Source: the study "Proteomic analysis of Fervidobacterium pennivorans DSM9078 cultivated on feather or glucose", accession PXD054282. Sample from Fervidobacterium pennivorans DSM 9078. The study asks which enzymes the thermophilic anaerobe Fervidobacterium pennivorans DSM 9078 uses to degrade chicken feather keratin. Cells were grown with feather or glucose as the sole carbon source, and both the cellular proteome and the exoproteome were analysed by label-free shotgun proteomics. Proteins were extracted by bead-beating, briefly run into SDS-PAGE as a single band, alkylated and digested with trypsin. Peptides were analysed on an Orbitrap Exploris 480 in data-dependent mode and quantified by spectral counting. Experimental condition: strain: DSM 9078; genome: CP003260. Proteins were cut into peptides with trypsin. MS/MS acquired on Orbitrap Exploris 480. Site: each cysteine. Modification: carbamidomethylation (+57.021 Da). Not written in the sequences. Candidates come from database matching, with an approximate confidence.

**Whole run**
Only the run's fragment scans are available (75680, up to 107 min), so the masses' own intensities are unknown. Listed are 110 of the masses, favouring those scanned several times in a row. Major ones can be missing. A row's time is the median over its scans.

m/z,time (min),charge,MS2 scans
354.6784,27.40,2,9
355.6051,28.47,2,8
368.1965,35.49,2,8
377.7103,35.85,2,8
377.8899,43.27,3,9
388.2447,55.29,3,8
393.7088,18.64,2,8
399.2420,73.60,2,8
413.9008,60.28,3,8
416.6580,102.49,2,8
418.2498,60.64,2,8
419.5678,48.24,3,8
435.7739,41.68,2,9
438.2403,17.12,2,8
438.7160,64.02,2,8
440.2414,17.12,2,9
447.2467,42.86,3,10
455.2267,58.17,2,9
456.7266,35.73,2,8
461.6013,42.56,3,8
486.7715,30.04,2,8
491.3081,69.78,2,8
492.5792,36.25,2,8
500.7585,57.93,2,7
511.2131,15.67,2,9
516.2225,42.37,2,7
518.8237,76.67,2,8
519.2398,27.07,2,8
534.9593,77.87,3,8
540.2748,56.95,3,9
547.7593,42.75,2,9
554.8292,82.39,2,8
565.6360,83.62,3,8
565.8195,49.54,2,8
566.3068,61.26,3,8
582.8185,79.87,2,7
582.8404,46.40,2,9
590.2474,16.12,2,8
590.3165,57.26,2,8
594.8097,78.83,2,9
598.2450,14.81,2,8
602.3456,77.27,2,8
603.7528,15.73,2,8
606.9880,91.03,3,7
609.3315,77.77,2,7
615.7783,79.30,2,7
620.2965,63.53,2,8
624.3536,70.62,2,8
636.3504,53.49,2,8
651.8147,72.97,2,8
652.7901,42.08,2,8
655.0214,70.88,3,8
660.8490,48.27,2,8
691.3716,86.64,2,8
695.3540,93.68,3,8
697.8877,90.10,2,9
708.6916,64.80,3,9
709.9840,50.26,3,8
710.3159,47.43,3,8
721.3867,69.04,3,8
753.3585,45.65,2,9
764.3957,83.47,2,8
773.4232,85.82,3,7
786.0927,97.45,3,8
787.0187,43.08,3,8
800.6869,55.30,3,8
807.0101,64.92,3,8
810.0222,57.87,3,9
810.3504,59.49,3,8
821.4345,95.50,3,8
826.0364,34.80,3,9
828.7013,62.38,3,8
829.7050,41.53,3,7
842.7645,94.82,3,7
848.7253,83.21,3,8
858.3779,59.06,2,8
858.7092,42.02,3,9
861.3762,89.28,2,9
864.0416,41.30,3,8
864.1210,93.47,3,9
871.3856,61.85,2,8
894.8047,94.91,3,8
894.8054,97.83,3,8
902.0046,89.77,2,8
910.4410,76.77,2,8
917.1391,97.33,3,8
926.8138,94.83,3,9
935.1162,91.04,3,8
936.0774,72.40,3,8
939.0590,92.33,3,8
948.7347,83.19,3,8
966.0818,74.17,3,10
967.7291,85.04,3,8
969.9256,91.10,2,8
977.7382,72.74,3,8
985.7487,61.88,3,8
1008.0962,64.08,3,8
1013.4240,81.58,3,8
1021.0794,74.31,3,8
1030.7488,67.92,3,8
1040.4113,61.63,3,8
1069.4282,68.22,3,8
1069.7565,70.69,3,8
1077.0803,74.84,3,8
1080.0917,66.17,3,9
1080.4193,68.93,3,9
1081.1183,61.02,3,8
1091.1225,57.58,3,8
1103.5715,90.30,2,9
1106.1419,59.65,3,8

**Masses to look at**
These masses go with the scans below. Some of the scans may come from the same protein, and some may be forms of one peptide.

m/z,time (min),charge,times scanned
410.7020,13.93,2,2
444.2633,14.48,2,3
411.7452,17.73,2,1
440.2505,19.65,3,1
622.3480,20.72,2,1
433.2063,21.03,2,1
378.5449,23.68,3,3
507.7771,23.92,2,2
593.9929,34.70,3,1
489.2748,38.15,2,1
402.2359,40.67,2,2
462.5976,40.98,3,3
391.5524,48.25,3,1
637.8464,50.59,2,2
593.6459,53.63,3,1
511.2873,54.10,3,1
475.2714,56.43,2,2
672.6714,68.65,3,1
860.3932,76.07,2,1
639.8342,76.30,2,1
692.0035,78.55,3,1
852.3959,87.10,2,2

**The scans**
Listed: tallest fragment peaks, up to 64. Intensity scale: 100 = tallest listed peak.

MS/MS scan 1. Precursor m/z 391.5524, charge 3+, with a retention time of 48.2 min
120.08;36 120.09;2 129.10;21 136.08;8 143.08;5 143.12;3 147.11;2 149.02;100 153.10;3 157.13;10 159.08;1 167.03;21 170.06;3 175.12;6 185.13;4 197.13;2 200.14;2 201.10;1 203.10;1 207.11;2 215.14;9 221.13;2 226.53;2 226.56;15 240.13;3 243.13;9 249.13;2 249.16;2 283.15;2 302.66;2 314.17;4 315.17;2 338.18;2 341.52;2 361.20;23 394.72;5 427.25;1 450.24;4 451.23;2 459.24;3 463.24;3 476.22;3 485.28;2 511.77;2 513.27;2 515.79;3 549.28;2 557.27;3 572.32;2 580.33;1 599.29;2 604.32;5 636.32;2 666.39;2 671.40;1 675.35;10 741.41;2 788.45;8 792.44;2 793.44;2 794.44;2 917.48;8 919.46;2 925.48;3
Labelled peaks: 143.08 b2 | 175.12 y1 | 302.66 y4++ | 314.17 internal AIE | 315.17 internal AKD | 338.18 y5++ | 361.20 y2 | 394.72 y6++ | 427.25 internal AIEL | 450.24 y7-H2O++ | 459.24 y7++ | 476.22 y3 | 515.79 y8++ | 604.32 y4 | 675.35 y5 | 788.45 y6 | 794.44 b8-H2O | 917.48 y7
Assignment: AAIELAKDWR - very high, 99%

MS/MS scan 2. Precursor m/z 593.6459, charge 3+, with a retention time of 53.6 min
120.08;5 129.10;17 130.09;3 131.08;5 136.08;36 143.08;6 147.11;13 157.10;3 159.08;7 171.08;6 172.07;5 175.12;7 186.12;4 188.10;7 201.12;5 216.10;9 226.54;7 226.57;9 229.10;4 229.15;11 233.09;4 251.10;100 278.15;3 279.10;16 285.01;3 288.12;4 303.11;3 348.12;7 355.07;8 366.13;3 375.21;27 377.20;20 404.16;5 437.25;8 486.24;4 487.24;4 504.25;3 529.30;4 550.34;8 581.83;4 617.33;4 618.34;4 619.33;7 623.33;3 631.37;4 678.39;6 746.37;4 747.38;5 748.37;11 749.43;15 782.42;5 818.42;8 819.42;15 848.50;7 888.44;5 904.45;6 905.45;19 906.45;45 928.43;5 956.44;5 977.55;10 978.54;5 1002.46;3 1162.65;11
Labelled peaks: 136.08 imm Y | 175.12 y1 | 188.10 a2 | 216.10 b2 | 303.11 internal GNM | 437.25 y3 | 550.34 y4 | 581.83 y10++ | 631.37 y11++ | 678.39 y5 | 749.43 y6 | 782.42 y14++ | 848.50 y7 | 977.55 y8 | 1162.65 y10
Assignment: NTGNMVGKEVAQIYVR - very high, 99%

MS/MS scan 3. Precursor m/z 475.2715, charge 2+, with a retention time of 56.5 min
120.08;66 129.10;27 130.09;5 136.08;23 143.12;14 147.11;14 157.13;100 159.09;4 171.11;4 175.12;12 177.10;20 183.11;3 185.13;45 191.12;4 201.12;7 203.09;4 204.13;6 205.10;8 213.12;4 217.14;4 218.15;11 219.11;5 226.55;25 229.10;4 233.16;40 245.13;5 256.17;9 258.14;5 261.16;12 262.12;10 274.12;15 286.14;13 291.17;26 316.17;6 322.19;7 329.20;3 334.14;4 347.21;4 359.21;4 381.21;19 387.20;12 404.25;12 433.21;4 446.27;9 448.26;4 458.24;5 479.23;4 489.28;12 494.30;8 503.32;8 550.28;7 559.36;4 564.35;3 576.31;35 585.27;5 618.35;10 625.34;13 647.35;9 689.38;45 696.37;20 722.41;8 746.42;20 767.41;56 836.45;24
Labelled peaks: 120.08 imm F | 129.10 y1-H2O | 130.09 y1-NH3 | 147.11 y1 | 204.13 y2 | 233.16 a2 | 258.14 internal ISG | 261.16 b2 | 286.14 internal ADV | 291.17 y3 | 334.14 internal FAD | 404.25 y4 | 433.21 internal FADV | 503.32 y5 | 618.35 y6 | 689.38 y7 | 746.42 b7 | 836.45 y8
Assignment: IFADVISGK - very high, 99%

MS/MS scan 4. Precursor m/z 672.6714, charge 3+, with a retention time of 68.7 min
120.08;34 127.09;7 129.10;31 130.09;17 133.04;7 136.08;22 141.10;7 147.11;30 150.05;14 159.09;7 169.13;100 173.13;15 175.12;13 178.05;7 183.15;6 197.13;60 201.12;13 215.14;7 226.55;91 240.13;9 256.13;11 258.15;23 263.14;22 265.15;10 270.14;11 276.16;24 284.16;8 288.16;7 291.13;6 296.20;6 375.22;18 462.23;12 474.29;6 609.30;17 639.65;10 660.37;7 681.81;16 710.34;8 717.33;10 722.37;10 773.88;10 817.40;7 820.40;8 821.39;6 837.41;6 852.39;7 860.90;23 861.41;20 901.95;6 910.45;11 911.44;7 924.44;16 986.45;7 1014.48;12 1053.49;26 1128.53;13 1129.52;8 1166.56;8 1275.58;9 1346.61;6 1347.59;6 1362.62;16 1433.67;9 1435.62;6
Labelled peaks: 120.08 imm F | 129.10 y1-H2O | 130.09 y1-NH3 | 133.04 imm C(cam) | 147.11 y1 | 159.09 imm W | 169.13 a2 | 173.13 internal SL-CO | 197.13 b2 | 201.12 internal SL | 258.15 y2-H2O | 270.14 internal SSL-H2O | 276.16 y2 | 284.16 internal PVS | 288.16 internal SSL | 296.20 b3 | 375.22 y3 | 474.29 y4 | 660.37 y5 | 681.81 y11++ | 717.33 y12++ | 773.88 y13++ | 817.40 y14++ | 820.40 y6 | 821.39 b15++ | 852.39 y15-NH3++ | 860.90 y15++ | 910.45 y16++ | 1014.48 y8 | 1128.53 y9 | 1275.58 y10 | 1362.62 y11 | 1433.67 y12
Assignment: VPVSSLASFNGHCWVVEK - very high, 99%

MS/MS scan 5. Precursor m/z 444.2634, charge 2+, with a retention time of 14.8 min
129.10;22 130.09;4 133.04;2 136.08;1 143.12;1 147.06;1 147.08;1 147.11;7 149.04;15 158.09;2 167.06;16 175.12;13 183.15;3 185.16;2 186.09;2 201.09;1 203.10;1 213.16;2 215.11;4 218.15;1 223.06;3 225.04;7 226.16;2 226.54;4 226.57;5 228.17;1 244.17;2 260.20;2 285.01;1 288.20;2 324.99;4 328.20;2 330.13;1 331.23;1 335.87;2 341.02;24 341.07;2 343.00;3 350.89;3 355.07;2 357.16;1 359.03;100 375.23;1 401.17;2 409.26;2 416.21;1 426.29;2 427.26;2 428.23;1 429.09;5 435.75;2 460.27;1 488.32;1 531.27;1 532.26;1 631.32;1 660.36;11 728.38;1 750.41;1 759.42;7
Labelled peaks: 129.10 y1-H2O | 130.09 y1-NH3 | 147.11 y1 | 228.17 b2 | 260.20 y2 | 331.23 y3 | 435.75 precursor-NH3++ | 460.27 y4 | 660.36 y6 | 759.42 y7
Assignment: KVAEEALK - high, 90%

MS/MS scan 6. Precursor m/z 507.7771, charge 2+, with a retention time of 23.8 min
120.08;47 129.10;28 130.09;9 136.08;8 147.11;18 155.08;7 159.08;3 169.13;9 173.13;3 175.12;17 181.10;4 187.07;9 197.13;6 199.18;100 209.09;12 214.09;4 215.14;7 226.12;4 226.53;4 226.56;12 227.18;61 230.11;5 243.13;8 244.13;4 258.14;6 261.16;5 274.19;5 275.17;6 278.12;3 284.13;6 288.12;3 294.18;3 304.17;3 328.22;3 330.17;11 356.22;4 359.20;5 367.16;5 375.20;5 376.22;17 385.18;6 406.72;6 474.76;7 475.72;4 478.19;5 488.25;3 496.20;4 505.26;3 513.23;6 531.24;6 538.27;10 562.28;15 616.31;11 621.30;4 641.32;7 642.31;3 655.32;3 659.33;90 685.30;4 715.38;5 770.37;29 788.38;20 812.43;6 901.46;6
Labelled peaks: 129.10 y1-H2O | 130.09 y1-NH3 | 147.11 y1 | 155.08 internal PG | 159.08 internal GE-CO | 187.07 internal GE | 199.18 a2 | 215.14 internal LE-CO | 227.18 b2 | 230.11 internal TQ | 243.13 internal LE | 244.13 y4-H2O++ | 258.14 y2-NH3 | 275.17 y2 | 284.13 internal EPG | 288.12 internal GET | 328.22 a3 | 330.17 y6++ | 356.22 b3 | 376.22 y3 | 505.26 y4 | 513.23 internal PGETQ | 562.28 y5 | 642.31 y6-NH3 | 659.33 y6 | 770.37 y7-H2O | 788.38 y7 | 901.46 y8
Assignment: LLEPGETQK - very high, 99%

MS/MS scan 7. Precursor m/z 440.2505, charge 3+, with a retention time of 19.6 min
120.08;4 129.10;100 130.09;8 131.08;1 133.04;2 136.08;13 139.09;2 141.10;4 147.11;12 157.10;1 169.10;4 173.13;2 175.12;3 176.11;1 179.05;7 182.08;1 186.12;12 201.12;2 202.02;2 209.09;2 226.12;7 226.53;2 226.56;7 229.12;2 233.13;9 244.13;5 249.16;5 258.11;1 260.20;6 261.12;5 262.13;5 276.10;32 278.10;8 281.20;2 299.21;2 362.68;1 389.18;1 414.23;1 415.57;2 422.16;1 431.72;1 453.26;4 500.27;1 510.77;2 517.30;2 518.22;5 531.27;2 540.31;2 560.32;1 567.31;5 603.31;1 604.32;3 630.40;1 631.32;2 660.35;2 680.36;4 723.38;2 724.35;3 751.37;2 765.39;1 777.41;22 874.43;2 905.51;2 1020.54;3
Labelled peaks: 129.10 y1-H2O | 130.09 y1-NH3 | 136.08 imm Y | 141.10 b3-H2O++ | 147.11 y1 | 169.10 b2-NH3 | 186.12 b2 | 260.20 y2 | 281.20 b3-H2O | 299.21 b3 | 389.18 internal PYQ | 414.23 b4 | 453.26 y7++ | 500.27 y4-NH3 | 510.77 y8++ | 517.30 y4 | 518.22 internal PYQE | 567.31 y9++ | 680.36 y5 | 777.41 y6 | 905.51 y7 | 1020.54 y8
Assignment: GKIDKPYQELK - very high, 99%

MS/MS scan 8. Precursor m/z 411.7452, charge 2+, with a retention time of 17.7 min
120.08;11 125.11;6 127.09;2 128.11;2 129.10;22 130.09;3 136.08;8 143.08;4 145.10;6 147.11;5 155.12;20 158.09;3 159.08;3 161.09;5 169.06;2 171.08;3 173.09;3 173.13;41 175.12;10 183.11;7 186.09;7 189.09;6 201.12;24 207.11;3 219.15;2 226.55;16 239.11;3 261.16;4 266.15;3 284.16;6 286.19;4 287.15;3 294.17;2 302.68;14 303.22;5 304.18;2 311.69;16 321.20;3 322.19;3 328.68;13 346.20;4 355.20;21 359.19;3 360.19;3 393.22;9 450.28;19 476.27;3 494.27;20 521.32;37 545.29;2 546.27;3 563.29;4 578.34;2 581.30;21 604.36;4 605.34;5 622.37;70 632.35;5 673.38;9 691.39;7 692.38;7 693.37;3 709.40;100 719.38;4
Labelled peaks: 120.08 imm F | 129.10 y1-H2O | 130.09 y1-NH3 | 145.10 internal TA-CO | 147.11 y1 | 161.09 internal ST-CO | 171.08 internal ST-H2O | 173.09 internal TA | 173.13 a2 | 183.11 b2-H2O | 189.09 internal ST | 201.12 b2 | 261.16 y4++ | 284.16 b3-H2O | 286.19 y2-NH3 | 302.68 y5-H2O++ | 303.22 y2 | 304.18 internal FR | 311.69 y5++ | 346.20 y6-H2O++ | 355.20 y6++ | 450.28 y3 | 521.32 y4 | 604.36 y5-H2O | 605.34 y5-NH3 | 622.37 y5 | 691.39 y6-H2O | 692.38 y6-NH3 | 709.40 y6
Assignment: LSTAFRK - very high, 99%

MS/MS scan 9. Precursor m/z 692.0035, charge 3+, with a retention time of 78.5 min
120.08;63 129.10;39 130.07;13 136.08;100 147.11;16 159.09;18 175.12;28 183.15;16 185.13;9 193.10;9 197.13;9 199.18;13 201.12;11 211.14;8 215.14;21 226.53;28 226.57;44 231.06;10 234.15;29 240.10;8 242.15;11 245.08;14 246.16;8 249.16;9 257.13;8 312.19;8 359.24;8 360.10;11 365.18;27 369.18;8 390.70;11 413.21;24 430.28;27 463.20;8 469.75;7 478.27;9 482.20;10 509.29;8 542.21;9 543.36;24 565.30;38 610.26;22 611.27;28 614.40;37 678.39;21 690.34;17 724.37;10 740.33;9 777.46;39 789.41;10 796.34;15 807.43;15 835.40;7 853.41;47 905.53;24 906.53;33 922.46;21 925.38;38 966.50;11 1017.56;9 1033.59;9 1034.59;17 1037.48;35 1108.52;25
Labelled peaks: 120.08 imm F | 129.10 y1-H2O | 136.08 imm Y | 147.11 y1 | 185.13 internal LA | 201.12 internal IS | 215.14 a2 | 231.06 internal DD | 234.15 y2 | 245.08 internal DE | 360.10 internal DDE | 365.18 y3 | 478.27 y4 | 565.30 y5 | 678.39 y6 | 690.34 b6 | 789.41 y7-H2O | 807.43 y7 | 835.40 b7-H2O | 853.41 b7 | 922.46 y8 | 966.50 b8 | 1037.48 y9 | 1108.52 y10
Assignment: LEKGDFYLADDEISIMSK - very high, 99%
Probable co-eluting peptide: ADSHAQWEIQQYAIAIAR/3 at m/z 691.02, with 175.12 y1 | 246.16 y2 | 359.24 y3 | 430.28 y4 | 482.20 b5 | 543.36 y5 | 610.26 b6 | 614.40 y6 | 777.46 y7 | 796.34 b7 | 925.38 b8

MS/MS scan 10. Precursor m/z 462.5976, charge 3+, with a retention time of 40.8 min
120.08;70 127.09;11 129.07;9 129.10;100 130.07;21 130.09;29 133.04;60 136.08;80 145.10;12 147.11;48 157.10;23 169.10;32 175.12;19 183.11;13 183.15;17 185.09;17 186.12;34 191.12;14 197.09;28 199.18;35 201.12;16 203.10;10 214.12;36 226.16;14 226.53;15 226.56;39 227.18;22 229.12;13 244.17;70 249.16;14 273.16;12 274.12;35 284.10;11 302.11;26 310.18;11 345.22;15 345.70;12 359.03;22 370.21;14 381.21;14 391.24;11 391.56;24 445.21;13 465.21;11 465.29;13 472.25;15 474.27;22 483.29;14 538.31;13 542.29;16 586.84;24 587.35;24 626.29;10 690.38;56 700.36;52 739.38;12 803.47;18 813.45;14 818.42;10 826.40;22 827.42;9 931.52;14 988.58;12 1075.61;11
Labelled peaks: 120.08 imm F | 129.10 y1-H2O | 130.09 y1-NH3 | 147.11 y1 | 186.12 a2 | 197.09 b2-NH3 | 214.12 b2 | 226.16 y2-H2O | 244.17 y2 | 273.16 internal SGK | 345.70 y6++ | 370.21 internal PSGK | 391.24 y3 | 391.56 y11+++ | 474.27 y4-H2O | 483.29 internal PSGKL | 538.31 y10++ | 586.84 y11++ | 690.38 y6 | 803.47 y7 | 988.58 y9 | 1075.61 y10
Assignment: VNPSGKLPTTFPK - very high, 99%

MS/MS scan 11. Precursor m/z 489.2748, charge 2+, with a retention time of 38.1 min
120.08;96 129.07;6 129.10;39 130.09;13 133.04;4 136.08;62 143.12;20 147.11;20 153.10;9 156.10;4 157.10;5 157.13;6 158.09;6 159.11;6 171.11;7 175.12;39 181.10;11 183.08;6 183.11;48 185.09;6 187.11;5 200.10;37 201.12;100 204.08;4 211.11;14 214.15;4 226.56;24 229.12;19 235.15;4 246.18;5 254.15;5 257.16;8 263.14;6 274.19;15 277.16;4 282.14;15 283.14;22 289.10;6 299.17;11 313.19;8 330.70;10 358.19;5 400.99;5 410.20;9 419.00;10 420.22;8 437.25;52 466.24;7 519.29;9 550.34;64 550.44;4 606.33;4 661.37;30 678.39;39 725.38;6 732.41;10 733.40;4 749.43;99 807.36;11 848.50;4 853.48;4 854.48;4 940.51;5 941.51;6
Compared with scan 2, this peptide measures about 801.38 Da lighter. The peaks in common include scan 2's y1, y3, y4, y5, y6 and y7.
Labelled peaks: 136.08 imm Y | 143.12 internal VA-CO | 158.09 y1-NH3 | 171.11 internal VA | 175.12 y1 | 200.10 internal AQ | 201.12 a2 | 211.11 b2-H2O | 229.12 b2 | 235.15 internal YV-CO | 257.16 y2-NH3 | 263.14 internal YV | 274.19 y2 | 277.16 internal IY | 282.14 b3-H2O | 299.17 internal VAQ | 313.19 internal AQI | 410.20 b4-H2O | 420.22 y3-NH3 | 437.25 y3 | 550.34 y4 | 661.37 y5-NH3 | 678.39 y5 | 749.43 y6 | 848.50 y7
Assignment: EVAQIYVR - very high, 99%

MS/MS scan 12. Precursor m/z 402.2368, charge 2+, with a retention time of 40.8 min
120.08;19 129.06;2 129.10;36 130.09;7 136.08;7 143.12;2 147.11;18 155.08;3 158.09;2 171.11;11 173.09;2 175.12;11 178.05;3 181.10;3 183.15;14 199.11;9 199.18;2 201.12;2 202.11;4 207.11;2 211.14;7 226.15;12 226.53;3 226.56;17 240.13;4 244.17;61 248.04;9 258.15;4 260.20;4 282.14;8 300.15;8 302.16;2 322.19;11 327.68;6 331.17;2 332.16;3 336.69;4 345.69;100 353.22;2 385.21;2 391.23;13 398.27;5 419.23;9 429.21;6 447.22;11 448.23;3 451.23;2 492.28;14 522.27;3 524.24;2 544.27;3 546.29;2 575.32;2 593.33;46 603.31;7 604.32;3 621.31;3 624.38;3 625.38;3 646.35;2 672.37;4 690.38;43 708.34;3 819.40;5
Against scan 10, this peptide measures about 582.31 Da lighter. Recurring here: scan 10's y1, y2, y3, y6 and y6++.
Labelled peaks: 120.08 imm F | 129.10 y1-H2O | 130.09 y1-NH3 | 147.11 y1 | 171.11 internal PT-CO | 181.10 internal PT-H2O | 183.15 a2 | 199.11 internal PT | 211.14 b2 | 226.15 y2-H2O | 244.17 y2 | 282.14 internal PTT-H2O | 300.15 internal PTT | 336.69 y6-H2O++ | 345.69 y6++ | 391.23 y3 | 447.22 internal PTTF | 492.28 y4 | 575.32 y5-H2O | 593.33 y5 | 672.37 y6-H2O | 690.38 y6
Assignment: LPTTFPK - very high, 99%

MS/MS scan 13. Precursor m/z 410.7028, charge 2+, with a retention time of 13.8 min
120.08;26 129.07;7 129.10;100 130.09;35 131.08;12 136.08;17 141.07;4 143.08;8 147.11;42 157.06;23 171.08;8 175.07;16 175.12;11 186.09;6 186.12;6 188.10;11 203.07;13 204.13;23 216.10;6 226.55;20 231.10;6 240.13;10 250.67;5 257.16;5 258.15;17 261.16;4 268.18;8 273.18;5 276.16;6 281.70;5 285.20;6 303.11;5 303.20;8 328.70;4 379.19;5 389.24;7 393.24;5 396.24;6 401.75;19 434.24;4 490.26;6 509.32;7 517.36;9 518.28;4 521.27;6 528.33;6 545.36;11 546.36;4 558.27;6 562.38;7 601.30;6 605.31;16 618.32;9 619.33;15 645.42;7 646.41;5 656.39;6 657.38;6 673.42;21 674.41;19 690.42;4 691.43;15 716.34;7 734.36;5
Labelled peaks: 129.10 y1-H2O | 130.09 y1-NH3 | 147.11 y1 | 186.12 y2-H2O | 188.10 a2 | 204.13 y2 | 216.10 b2 | 303.20 y3 | 434.24 y4 | 605.31 y6
Assignment: NTGNMVGK - very high, 99%

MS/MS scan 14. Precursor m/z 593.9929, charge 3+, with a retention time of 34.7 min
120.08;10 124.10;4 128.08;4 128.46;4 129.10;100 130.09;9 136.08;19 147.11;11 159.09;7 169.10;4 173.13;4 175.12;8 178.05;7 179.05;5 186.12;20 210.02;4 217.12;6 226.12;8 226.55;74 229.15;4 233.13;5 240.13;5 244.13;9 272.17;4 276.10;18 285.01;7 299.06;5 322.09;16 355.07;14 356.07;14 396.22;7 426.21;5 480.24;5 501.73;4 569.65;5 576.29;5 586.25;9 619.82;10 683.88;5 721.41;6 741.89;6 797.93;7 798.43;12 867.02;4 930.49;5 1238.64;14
Relative to scan 7, the neutral mass is about 461.23 Da heavier. Shared peaks include that scan's b2 and y1. Moved by the same mass, divided by the ion's charge: that scan's y2 to 721.41 (y6 here), y6 to 1238.64 (y10 here), y7++ to 683.88 (y11++ here), y9++ to 797.93 (y13++ here).
Labelled peaks: 120.08 imm F | 129.10 y1-H2O | 130.09 y1-NH3 | 136.08 imm Y | 147.11 y1 | 169.10 b2-NH3 | 186.12 b2 | 396.22 b4-H2O | 480.24 y4 | 619.82 y10++ | 683.88 y11++ | 721.41 y6 | 797.93 y13++ | 798.43 y13++ M+1 | 930.49 b8 | 1238.64 y10
Assignment: GKIDKPYQELKGFEK - very high, 98%

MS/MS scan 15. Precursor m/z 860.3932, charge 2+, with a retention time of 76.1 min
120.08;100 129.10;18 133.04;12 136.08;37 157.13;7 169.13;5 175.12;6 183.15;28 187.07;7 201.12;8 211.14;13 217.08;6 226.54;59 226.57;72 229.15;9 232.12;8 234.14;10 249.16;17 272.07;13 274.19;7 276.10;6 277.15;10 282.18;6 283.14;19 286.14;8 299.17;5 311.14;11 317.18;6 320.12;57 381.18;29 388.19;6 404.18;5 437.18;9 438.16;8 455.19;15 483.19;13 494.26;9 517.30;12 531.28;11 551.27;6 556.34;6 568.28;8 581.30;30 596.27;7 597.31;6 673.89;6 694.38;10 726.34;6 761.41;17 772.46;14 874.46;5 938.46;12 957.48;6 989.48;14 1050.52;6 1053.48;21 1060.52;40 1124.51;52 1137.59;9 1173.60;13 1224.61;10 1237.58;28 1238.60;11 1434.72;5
Labelled peaks: 120.08 imm F | 129.10 y1-H2O | 136.08 imm Y | 187.07 internal AD | 201.12 internal IS | 234.14 y2 | 249.16 internal YL-CO | 277.15 internal YL | 283.14 internal FY-CO | 311.14 internal FY | 317.18 y3-CH4SO | 320.12 b3 | 381.18 y3 | 455.19 a4 | 483.19 b4 | 494.26 y4 | 517.30 y5-CH4SO | 568.28 a5 | 581.30 y5 | 596.27 b5 | 694.38 y6 | 874.46 y8-CH4SO | 938.46 y8 | 989.48 y9-CH4SO | 1053.48 y9 | 1124.51 y10 | 1173.60 y11-CH4SO | 1237.58 y11
Assignment: GDFYLADDEISIM[Oxidation]SK - very high, 99%

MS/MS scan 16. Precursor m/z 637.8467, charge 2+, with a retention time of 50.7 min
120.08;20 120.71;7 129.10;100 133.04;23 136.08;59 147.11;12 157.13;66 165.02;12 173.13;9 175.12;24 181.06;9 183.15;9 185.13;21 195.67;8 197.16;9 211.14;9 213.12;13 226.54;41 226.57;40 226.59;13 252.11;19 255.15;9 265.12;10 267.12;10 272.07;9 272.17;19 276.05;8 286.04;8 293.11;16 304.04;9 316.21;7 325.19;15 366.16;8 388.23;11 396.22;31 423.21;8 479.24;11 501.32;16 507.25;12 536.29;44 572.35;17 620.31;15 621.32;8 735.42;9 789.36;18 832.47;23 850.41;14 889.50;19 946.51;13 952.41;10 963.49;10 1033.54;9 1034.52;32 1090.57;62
Labelled peaks: 136.08 imm Y | 157.13 a2 | 175.12 y1 | 185.13 b2 | 388.23 y4 | 501.32 y5 | 572.35 y6 | 735.42 y7 | 832.47 y8 | 889.50 y9 | 946.51 y10 | 1033.54 y11 | 1090.57 y12
Assignment: AIGSGGPYALAAAR - very high, 99%

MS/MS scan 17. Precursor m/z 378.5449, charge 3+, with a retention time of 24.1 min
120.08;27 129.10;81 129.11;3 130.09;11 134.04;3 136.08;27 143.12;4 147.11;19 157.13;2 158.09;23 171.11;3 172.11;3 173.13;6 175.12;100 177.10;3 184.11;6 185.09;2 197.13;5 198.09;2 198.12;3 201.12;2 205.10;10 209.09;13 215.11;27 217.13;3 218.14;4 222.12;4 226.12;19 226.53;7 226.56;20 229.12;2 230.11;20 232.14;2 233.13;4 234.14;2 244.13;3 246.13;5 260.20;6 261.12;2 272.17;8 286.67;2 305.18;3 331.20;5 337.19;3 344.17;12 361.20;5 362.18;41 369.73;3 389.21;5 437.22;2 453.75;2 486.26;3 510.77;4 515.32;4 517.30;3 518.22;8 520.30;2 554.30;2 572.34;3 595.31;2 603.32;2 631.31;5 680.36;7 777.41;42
Relative to scan 7, the neutral mass is about 185.12 Da lighter. The peaks in common include that scan's y1, y2, y4, y5, y6 and y8++. Shifted by that mass: that scan's b4 to 229.12 (b2 here).
Labelled peaks: 129.10 y1-H2O | 130.09 y1-NH3 | 136.08 imm Y | 147.11 y1 | 201.12 a2 | 229.12 b2 | 260.20 y2 | 389.21 y6++ | 510.77 y8++ | 517.30 y4 | 680.36 y5 | 777.41 y6
Assignment: IDKPYQELK - very high, 99%

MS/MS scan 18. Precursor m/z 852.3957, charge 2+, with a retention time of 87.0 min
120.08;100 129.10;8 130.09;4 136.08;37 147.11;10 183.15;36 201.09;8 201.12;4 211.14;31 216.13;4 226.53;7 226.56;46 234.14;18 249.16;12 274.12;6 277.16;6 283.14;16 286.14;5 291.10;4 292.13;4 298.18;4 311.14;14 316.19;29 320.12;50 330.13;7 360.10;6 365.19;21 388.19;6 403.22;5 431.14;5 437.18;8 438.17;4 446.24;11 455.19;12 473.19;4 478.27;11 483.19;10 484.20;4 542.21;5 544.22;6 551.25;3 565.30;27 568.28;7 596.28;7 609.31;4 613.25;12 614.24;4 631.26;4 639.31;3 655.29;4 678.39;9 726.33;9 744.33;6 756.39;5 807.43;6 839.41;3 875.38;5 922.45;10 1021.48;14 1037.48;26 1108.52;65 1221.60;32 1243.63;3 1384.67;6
Against scan 15, the neutral mass is about 15.99 Da lighter. Recurring here: that scan's b3, b4 and y2. Moved by the same mass: scan 15's y3 to 365.19, y4 to 478.27, y5 to 565.30, y6 to 678.39, y8 to 922.45.
Labelled peaks: 120.08 imm F | 129.10 y1-H2O | 130.09 y1-NH3 | 136.08 imm Y | 147.11 y1 | 201.12 internal IS | 216.13 y2-H2O | 234.14 y2 | 249.16 internal YL-CO | 277.16 internal YL | 283.14 internal FY-CO | 292.13 a3 | 311.14 internal FY | 320.12 b3 | 360.10 internal DDE | 365.19 y3 | 431.14 internal ADDE | 455.19 a4 | 473.19 internal DDEI | 478.27 y4 | 483.19 b4 | 565.30 y5 | 678.39 y6 | 807.43 y7 | 922.45 y8 | 1037.48 y9 | 1108.52 y10 | 1221.60 y11 | 1384.67 y12
Assignment: GDFYLADDEISIMSK - very high, 99%

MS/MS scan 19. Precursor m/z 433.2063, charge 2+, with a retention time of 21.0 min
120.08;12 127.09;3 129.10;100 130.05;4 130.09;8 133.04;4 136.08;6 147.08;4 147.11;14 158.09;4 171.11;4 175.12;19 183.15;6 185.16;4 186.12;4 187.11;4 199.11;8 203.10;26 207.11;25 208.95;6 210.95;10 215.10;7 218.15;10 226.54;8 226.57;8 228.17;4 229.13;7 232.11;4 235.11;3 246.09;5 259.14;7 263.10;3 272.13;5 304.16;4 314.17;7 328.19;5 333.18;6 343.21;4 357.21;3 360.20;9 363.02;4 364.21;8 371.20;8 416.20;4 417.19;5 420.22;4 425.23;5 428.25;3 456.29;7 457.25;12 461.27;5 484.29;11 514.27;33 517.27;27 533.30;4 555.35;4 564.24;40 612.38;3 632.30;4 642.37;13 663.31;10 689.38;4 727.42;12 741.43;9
Labelled peaks: no ion series assigned
Assignment: no confident match

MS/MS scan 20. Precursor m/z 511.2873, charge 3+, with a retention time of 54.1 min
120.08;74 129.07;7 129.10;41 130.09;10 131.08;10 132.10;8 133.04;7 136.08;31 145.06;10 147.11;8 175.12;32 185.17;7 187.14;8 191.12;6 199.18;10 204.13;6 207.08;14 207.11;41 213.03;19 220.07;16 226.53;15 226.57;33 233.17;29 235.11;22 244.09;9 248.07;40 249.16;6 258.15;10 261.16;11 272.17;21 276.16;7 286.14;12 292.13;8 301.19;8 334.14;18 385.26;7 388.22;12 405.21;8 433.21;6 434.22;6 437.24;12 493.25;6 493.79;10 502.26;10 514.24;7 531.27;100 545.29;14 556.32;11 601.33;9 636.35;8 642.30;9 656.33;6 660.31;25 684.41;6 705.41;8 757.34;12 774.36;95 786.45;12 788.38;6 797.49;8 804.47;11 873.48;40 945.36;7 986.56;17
Against scan 3, this peptide measures about 582.31 Da heavier. Shared peaks include scan 3's b2, y1 and y2. Shifted by that mass: that scan's y3 to 873.48 (y9 here), y4 to 986.56 (y10 here).
Labelled peaks: 120.08 imm F | 129.10 y1-H2O | 130.09 y1-NH3 | 147.11 y1 | 204.13 y2 | 233.17 a2 | 258.15 internal ISG | 261.16 b2 | 286.14 internal ADV | 334.14 internal FAD | 388.22 y4 | 433.21 internal FADV | 437.24 y9++ | 493.79 y10++ | 502.26 y5 | 601.33 y6 | 636.35 y13++ | 786.45 y8 | 873.48 y9 | 986.56 y10
Assignment: IFADVISGKVNPSGK - very high, 99%

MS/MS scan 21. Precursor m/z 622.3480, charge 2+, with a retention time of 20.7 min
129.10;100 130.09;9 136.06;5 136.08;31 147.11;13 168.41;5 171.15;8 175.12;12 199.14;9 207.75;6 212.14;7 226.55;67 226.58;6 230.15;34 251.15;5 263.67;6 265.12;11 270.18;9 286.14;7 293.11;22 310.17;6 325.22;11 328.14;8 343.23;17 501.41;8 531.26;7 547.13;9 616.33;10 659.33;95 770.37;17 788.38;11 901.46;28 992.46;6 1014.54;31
Relative to scan 6, the neutral mass is about 229.14 Da heavier. The peaks in common include that scan's y1, y6, y7 and y8.
Labelled peaks: 129.10 y1-H2O | 130.09 y1-NH3 | 147.11 y1 | 212.14 b2-H2O | 230.15 b2 | 325.22 b3-H2O | 343.23 b3 | 659.33 y6 | 770.37 y7-H2O | 788.38 y7 | 901.46 y8 | 1014.54 y9
Assignment: TKLLEPGETQK - very high, 99%

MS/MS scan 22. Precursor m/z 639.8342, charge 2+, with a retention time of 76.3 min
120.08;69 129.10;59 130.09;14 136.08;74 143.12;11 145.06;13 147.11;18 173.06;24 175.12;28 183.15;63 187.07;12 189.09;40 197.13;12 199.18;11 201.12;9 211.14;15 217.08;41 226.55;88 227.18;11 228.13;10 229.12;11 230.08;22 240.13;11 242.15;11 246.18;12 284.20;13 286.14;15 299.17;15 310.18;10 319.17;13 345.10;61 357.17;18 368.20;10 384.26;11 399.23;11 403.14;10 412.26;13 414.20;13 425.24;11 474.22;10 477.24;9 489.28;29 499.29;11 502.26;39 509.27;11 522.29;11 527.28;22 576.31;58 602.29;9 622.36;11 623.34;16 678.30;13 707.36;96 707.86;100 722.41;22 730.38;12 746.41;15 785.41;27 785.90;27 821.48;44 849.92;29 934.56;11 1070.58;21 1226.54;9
Labelled peaks: 120.08 imm F | 129.10 y1-H2O | 130.09 y1-NH3 | 145.06 a2 | 147.11 y1 | 173.06 b2 | 230.08 b3 | 246.18 y2 | 286.14 internal GDI | 345.10 b4 | 477.24 internal VTFE | 522.29 y4 | 623.34 y5 | 722.41 y6 | 821.48 y7 | 934.56 y8
Assignment: DGGDIVVTFEVK - very high, 99%

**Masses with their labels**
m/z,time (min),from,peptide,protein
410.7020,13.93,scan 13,NTGNMVGK,Beta-glucosidase-like glycosyl hydrolase (H9UAN7)
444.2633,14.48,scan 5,KVAEEALK,hslV
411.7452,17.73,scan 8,LSTAFRK,Beta-glucosidase-like glycosyl hydrolase (H9UAN7)
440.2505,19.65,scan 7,GKIDKPYQELK,Beta-glucosidase-like glycosyl hydrolase (H9UAN7)
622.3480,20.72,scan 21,TKLLEPGETQK,Beta-glucosidase-like glycosyl hydrolase (H9UAN7)
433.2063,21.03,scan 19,no label,-
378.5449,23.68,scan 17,IDKPYQELK,Beta-glucosidase-like glycosyl hydrolase (H9UAN7)
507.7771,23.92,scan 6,LLEPGETQK,Beta-glucosidase-like glycosyl hydrolase (H9UAN7)
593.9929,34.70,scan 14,GKIDKPYQELKGFEK,Beta-glucosidase-like glycosyl hydrolase (H9UAN7)
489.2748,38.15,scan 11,EVAQIYVR,Beta-glucosidase-like glycosyl hydrolase (H9UAN7)
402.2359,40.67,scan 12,LPTTFPK,Beta-glucosidase-like glycosyl hydrolase (H9UAN7)
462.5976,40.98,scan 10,VNPSGKLPTTFPK,Beta-glucosidase-like glycosyl hydrolase (H9UAN7)
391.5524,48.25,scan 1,AAIELAKDWR,hslV
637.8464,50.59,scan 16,AIGSGGPYALAAAR,hslV
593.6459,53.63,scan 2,NTGNMVGKEVAQIYVR,Beta-glucosidase-like glycosyl hydrolase (H9UAN7)
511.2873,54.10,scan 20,IFADVISGKVNPSGK,Beta-glucosidase-like glycosyl hydrolase (H9UAN7)
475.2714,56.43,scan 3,IFADVISGK,Beta-glucosidase-like glycosyl hydrolase (H9UAN7)
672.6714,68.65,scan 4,VPVSSLASFNGHCWVVEK,Beta-glucosidase-like glycosyl hydrolase (H9UAN7)
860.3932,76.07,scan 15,GDFYLADDEISIM[Oxidation]SK,Beta-glucosidase-like glycosyl hydrolase (H9UAN7)
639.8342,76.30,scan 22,DGGDIVVTFEVK,Beta-glucosidase-like glycosyl hydrolase (H9UAN7)
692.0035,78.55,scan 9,LEKGDFYLADDEISIMSK,Beta-glucosidase-like glycosyl hydrolase (H9UAN7)
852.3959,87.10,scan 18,GDFYLADDEISIMSK,Beta-glucosidase-like glycosyl hydrolase (H9UAN7)

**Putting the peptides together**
- Scans 1, 5 and 16: 3 peptides of ATP-dependent protease subunit HslV (hslV, H9UC29). These scans cover residues 88-97, 135-148 and 160-167 of its 186 residues.
- Scans 2, 3, 4, 6, 7, 8, 9, 10, 11, 12, 13, 14, 15, 17, 18, 20, 21 and 22: 17 peptides of Beta-glucosidase-like glycosyl hydrolase (Ferpe_0440, H9UAN7). These scans cover residues 464-488, 528-549, 613-640, 644-669 and 674-691 of its 714 residues.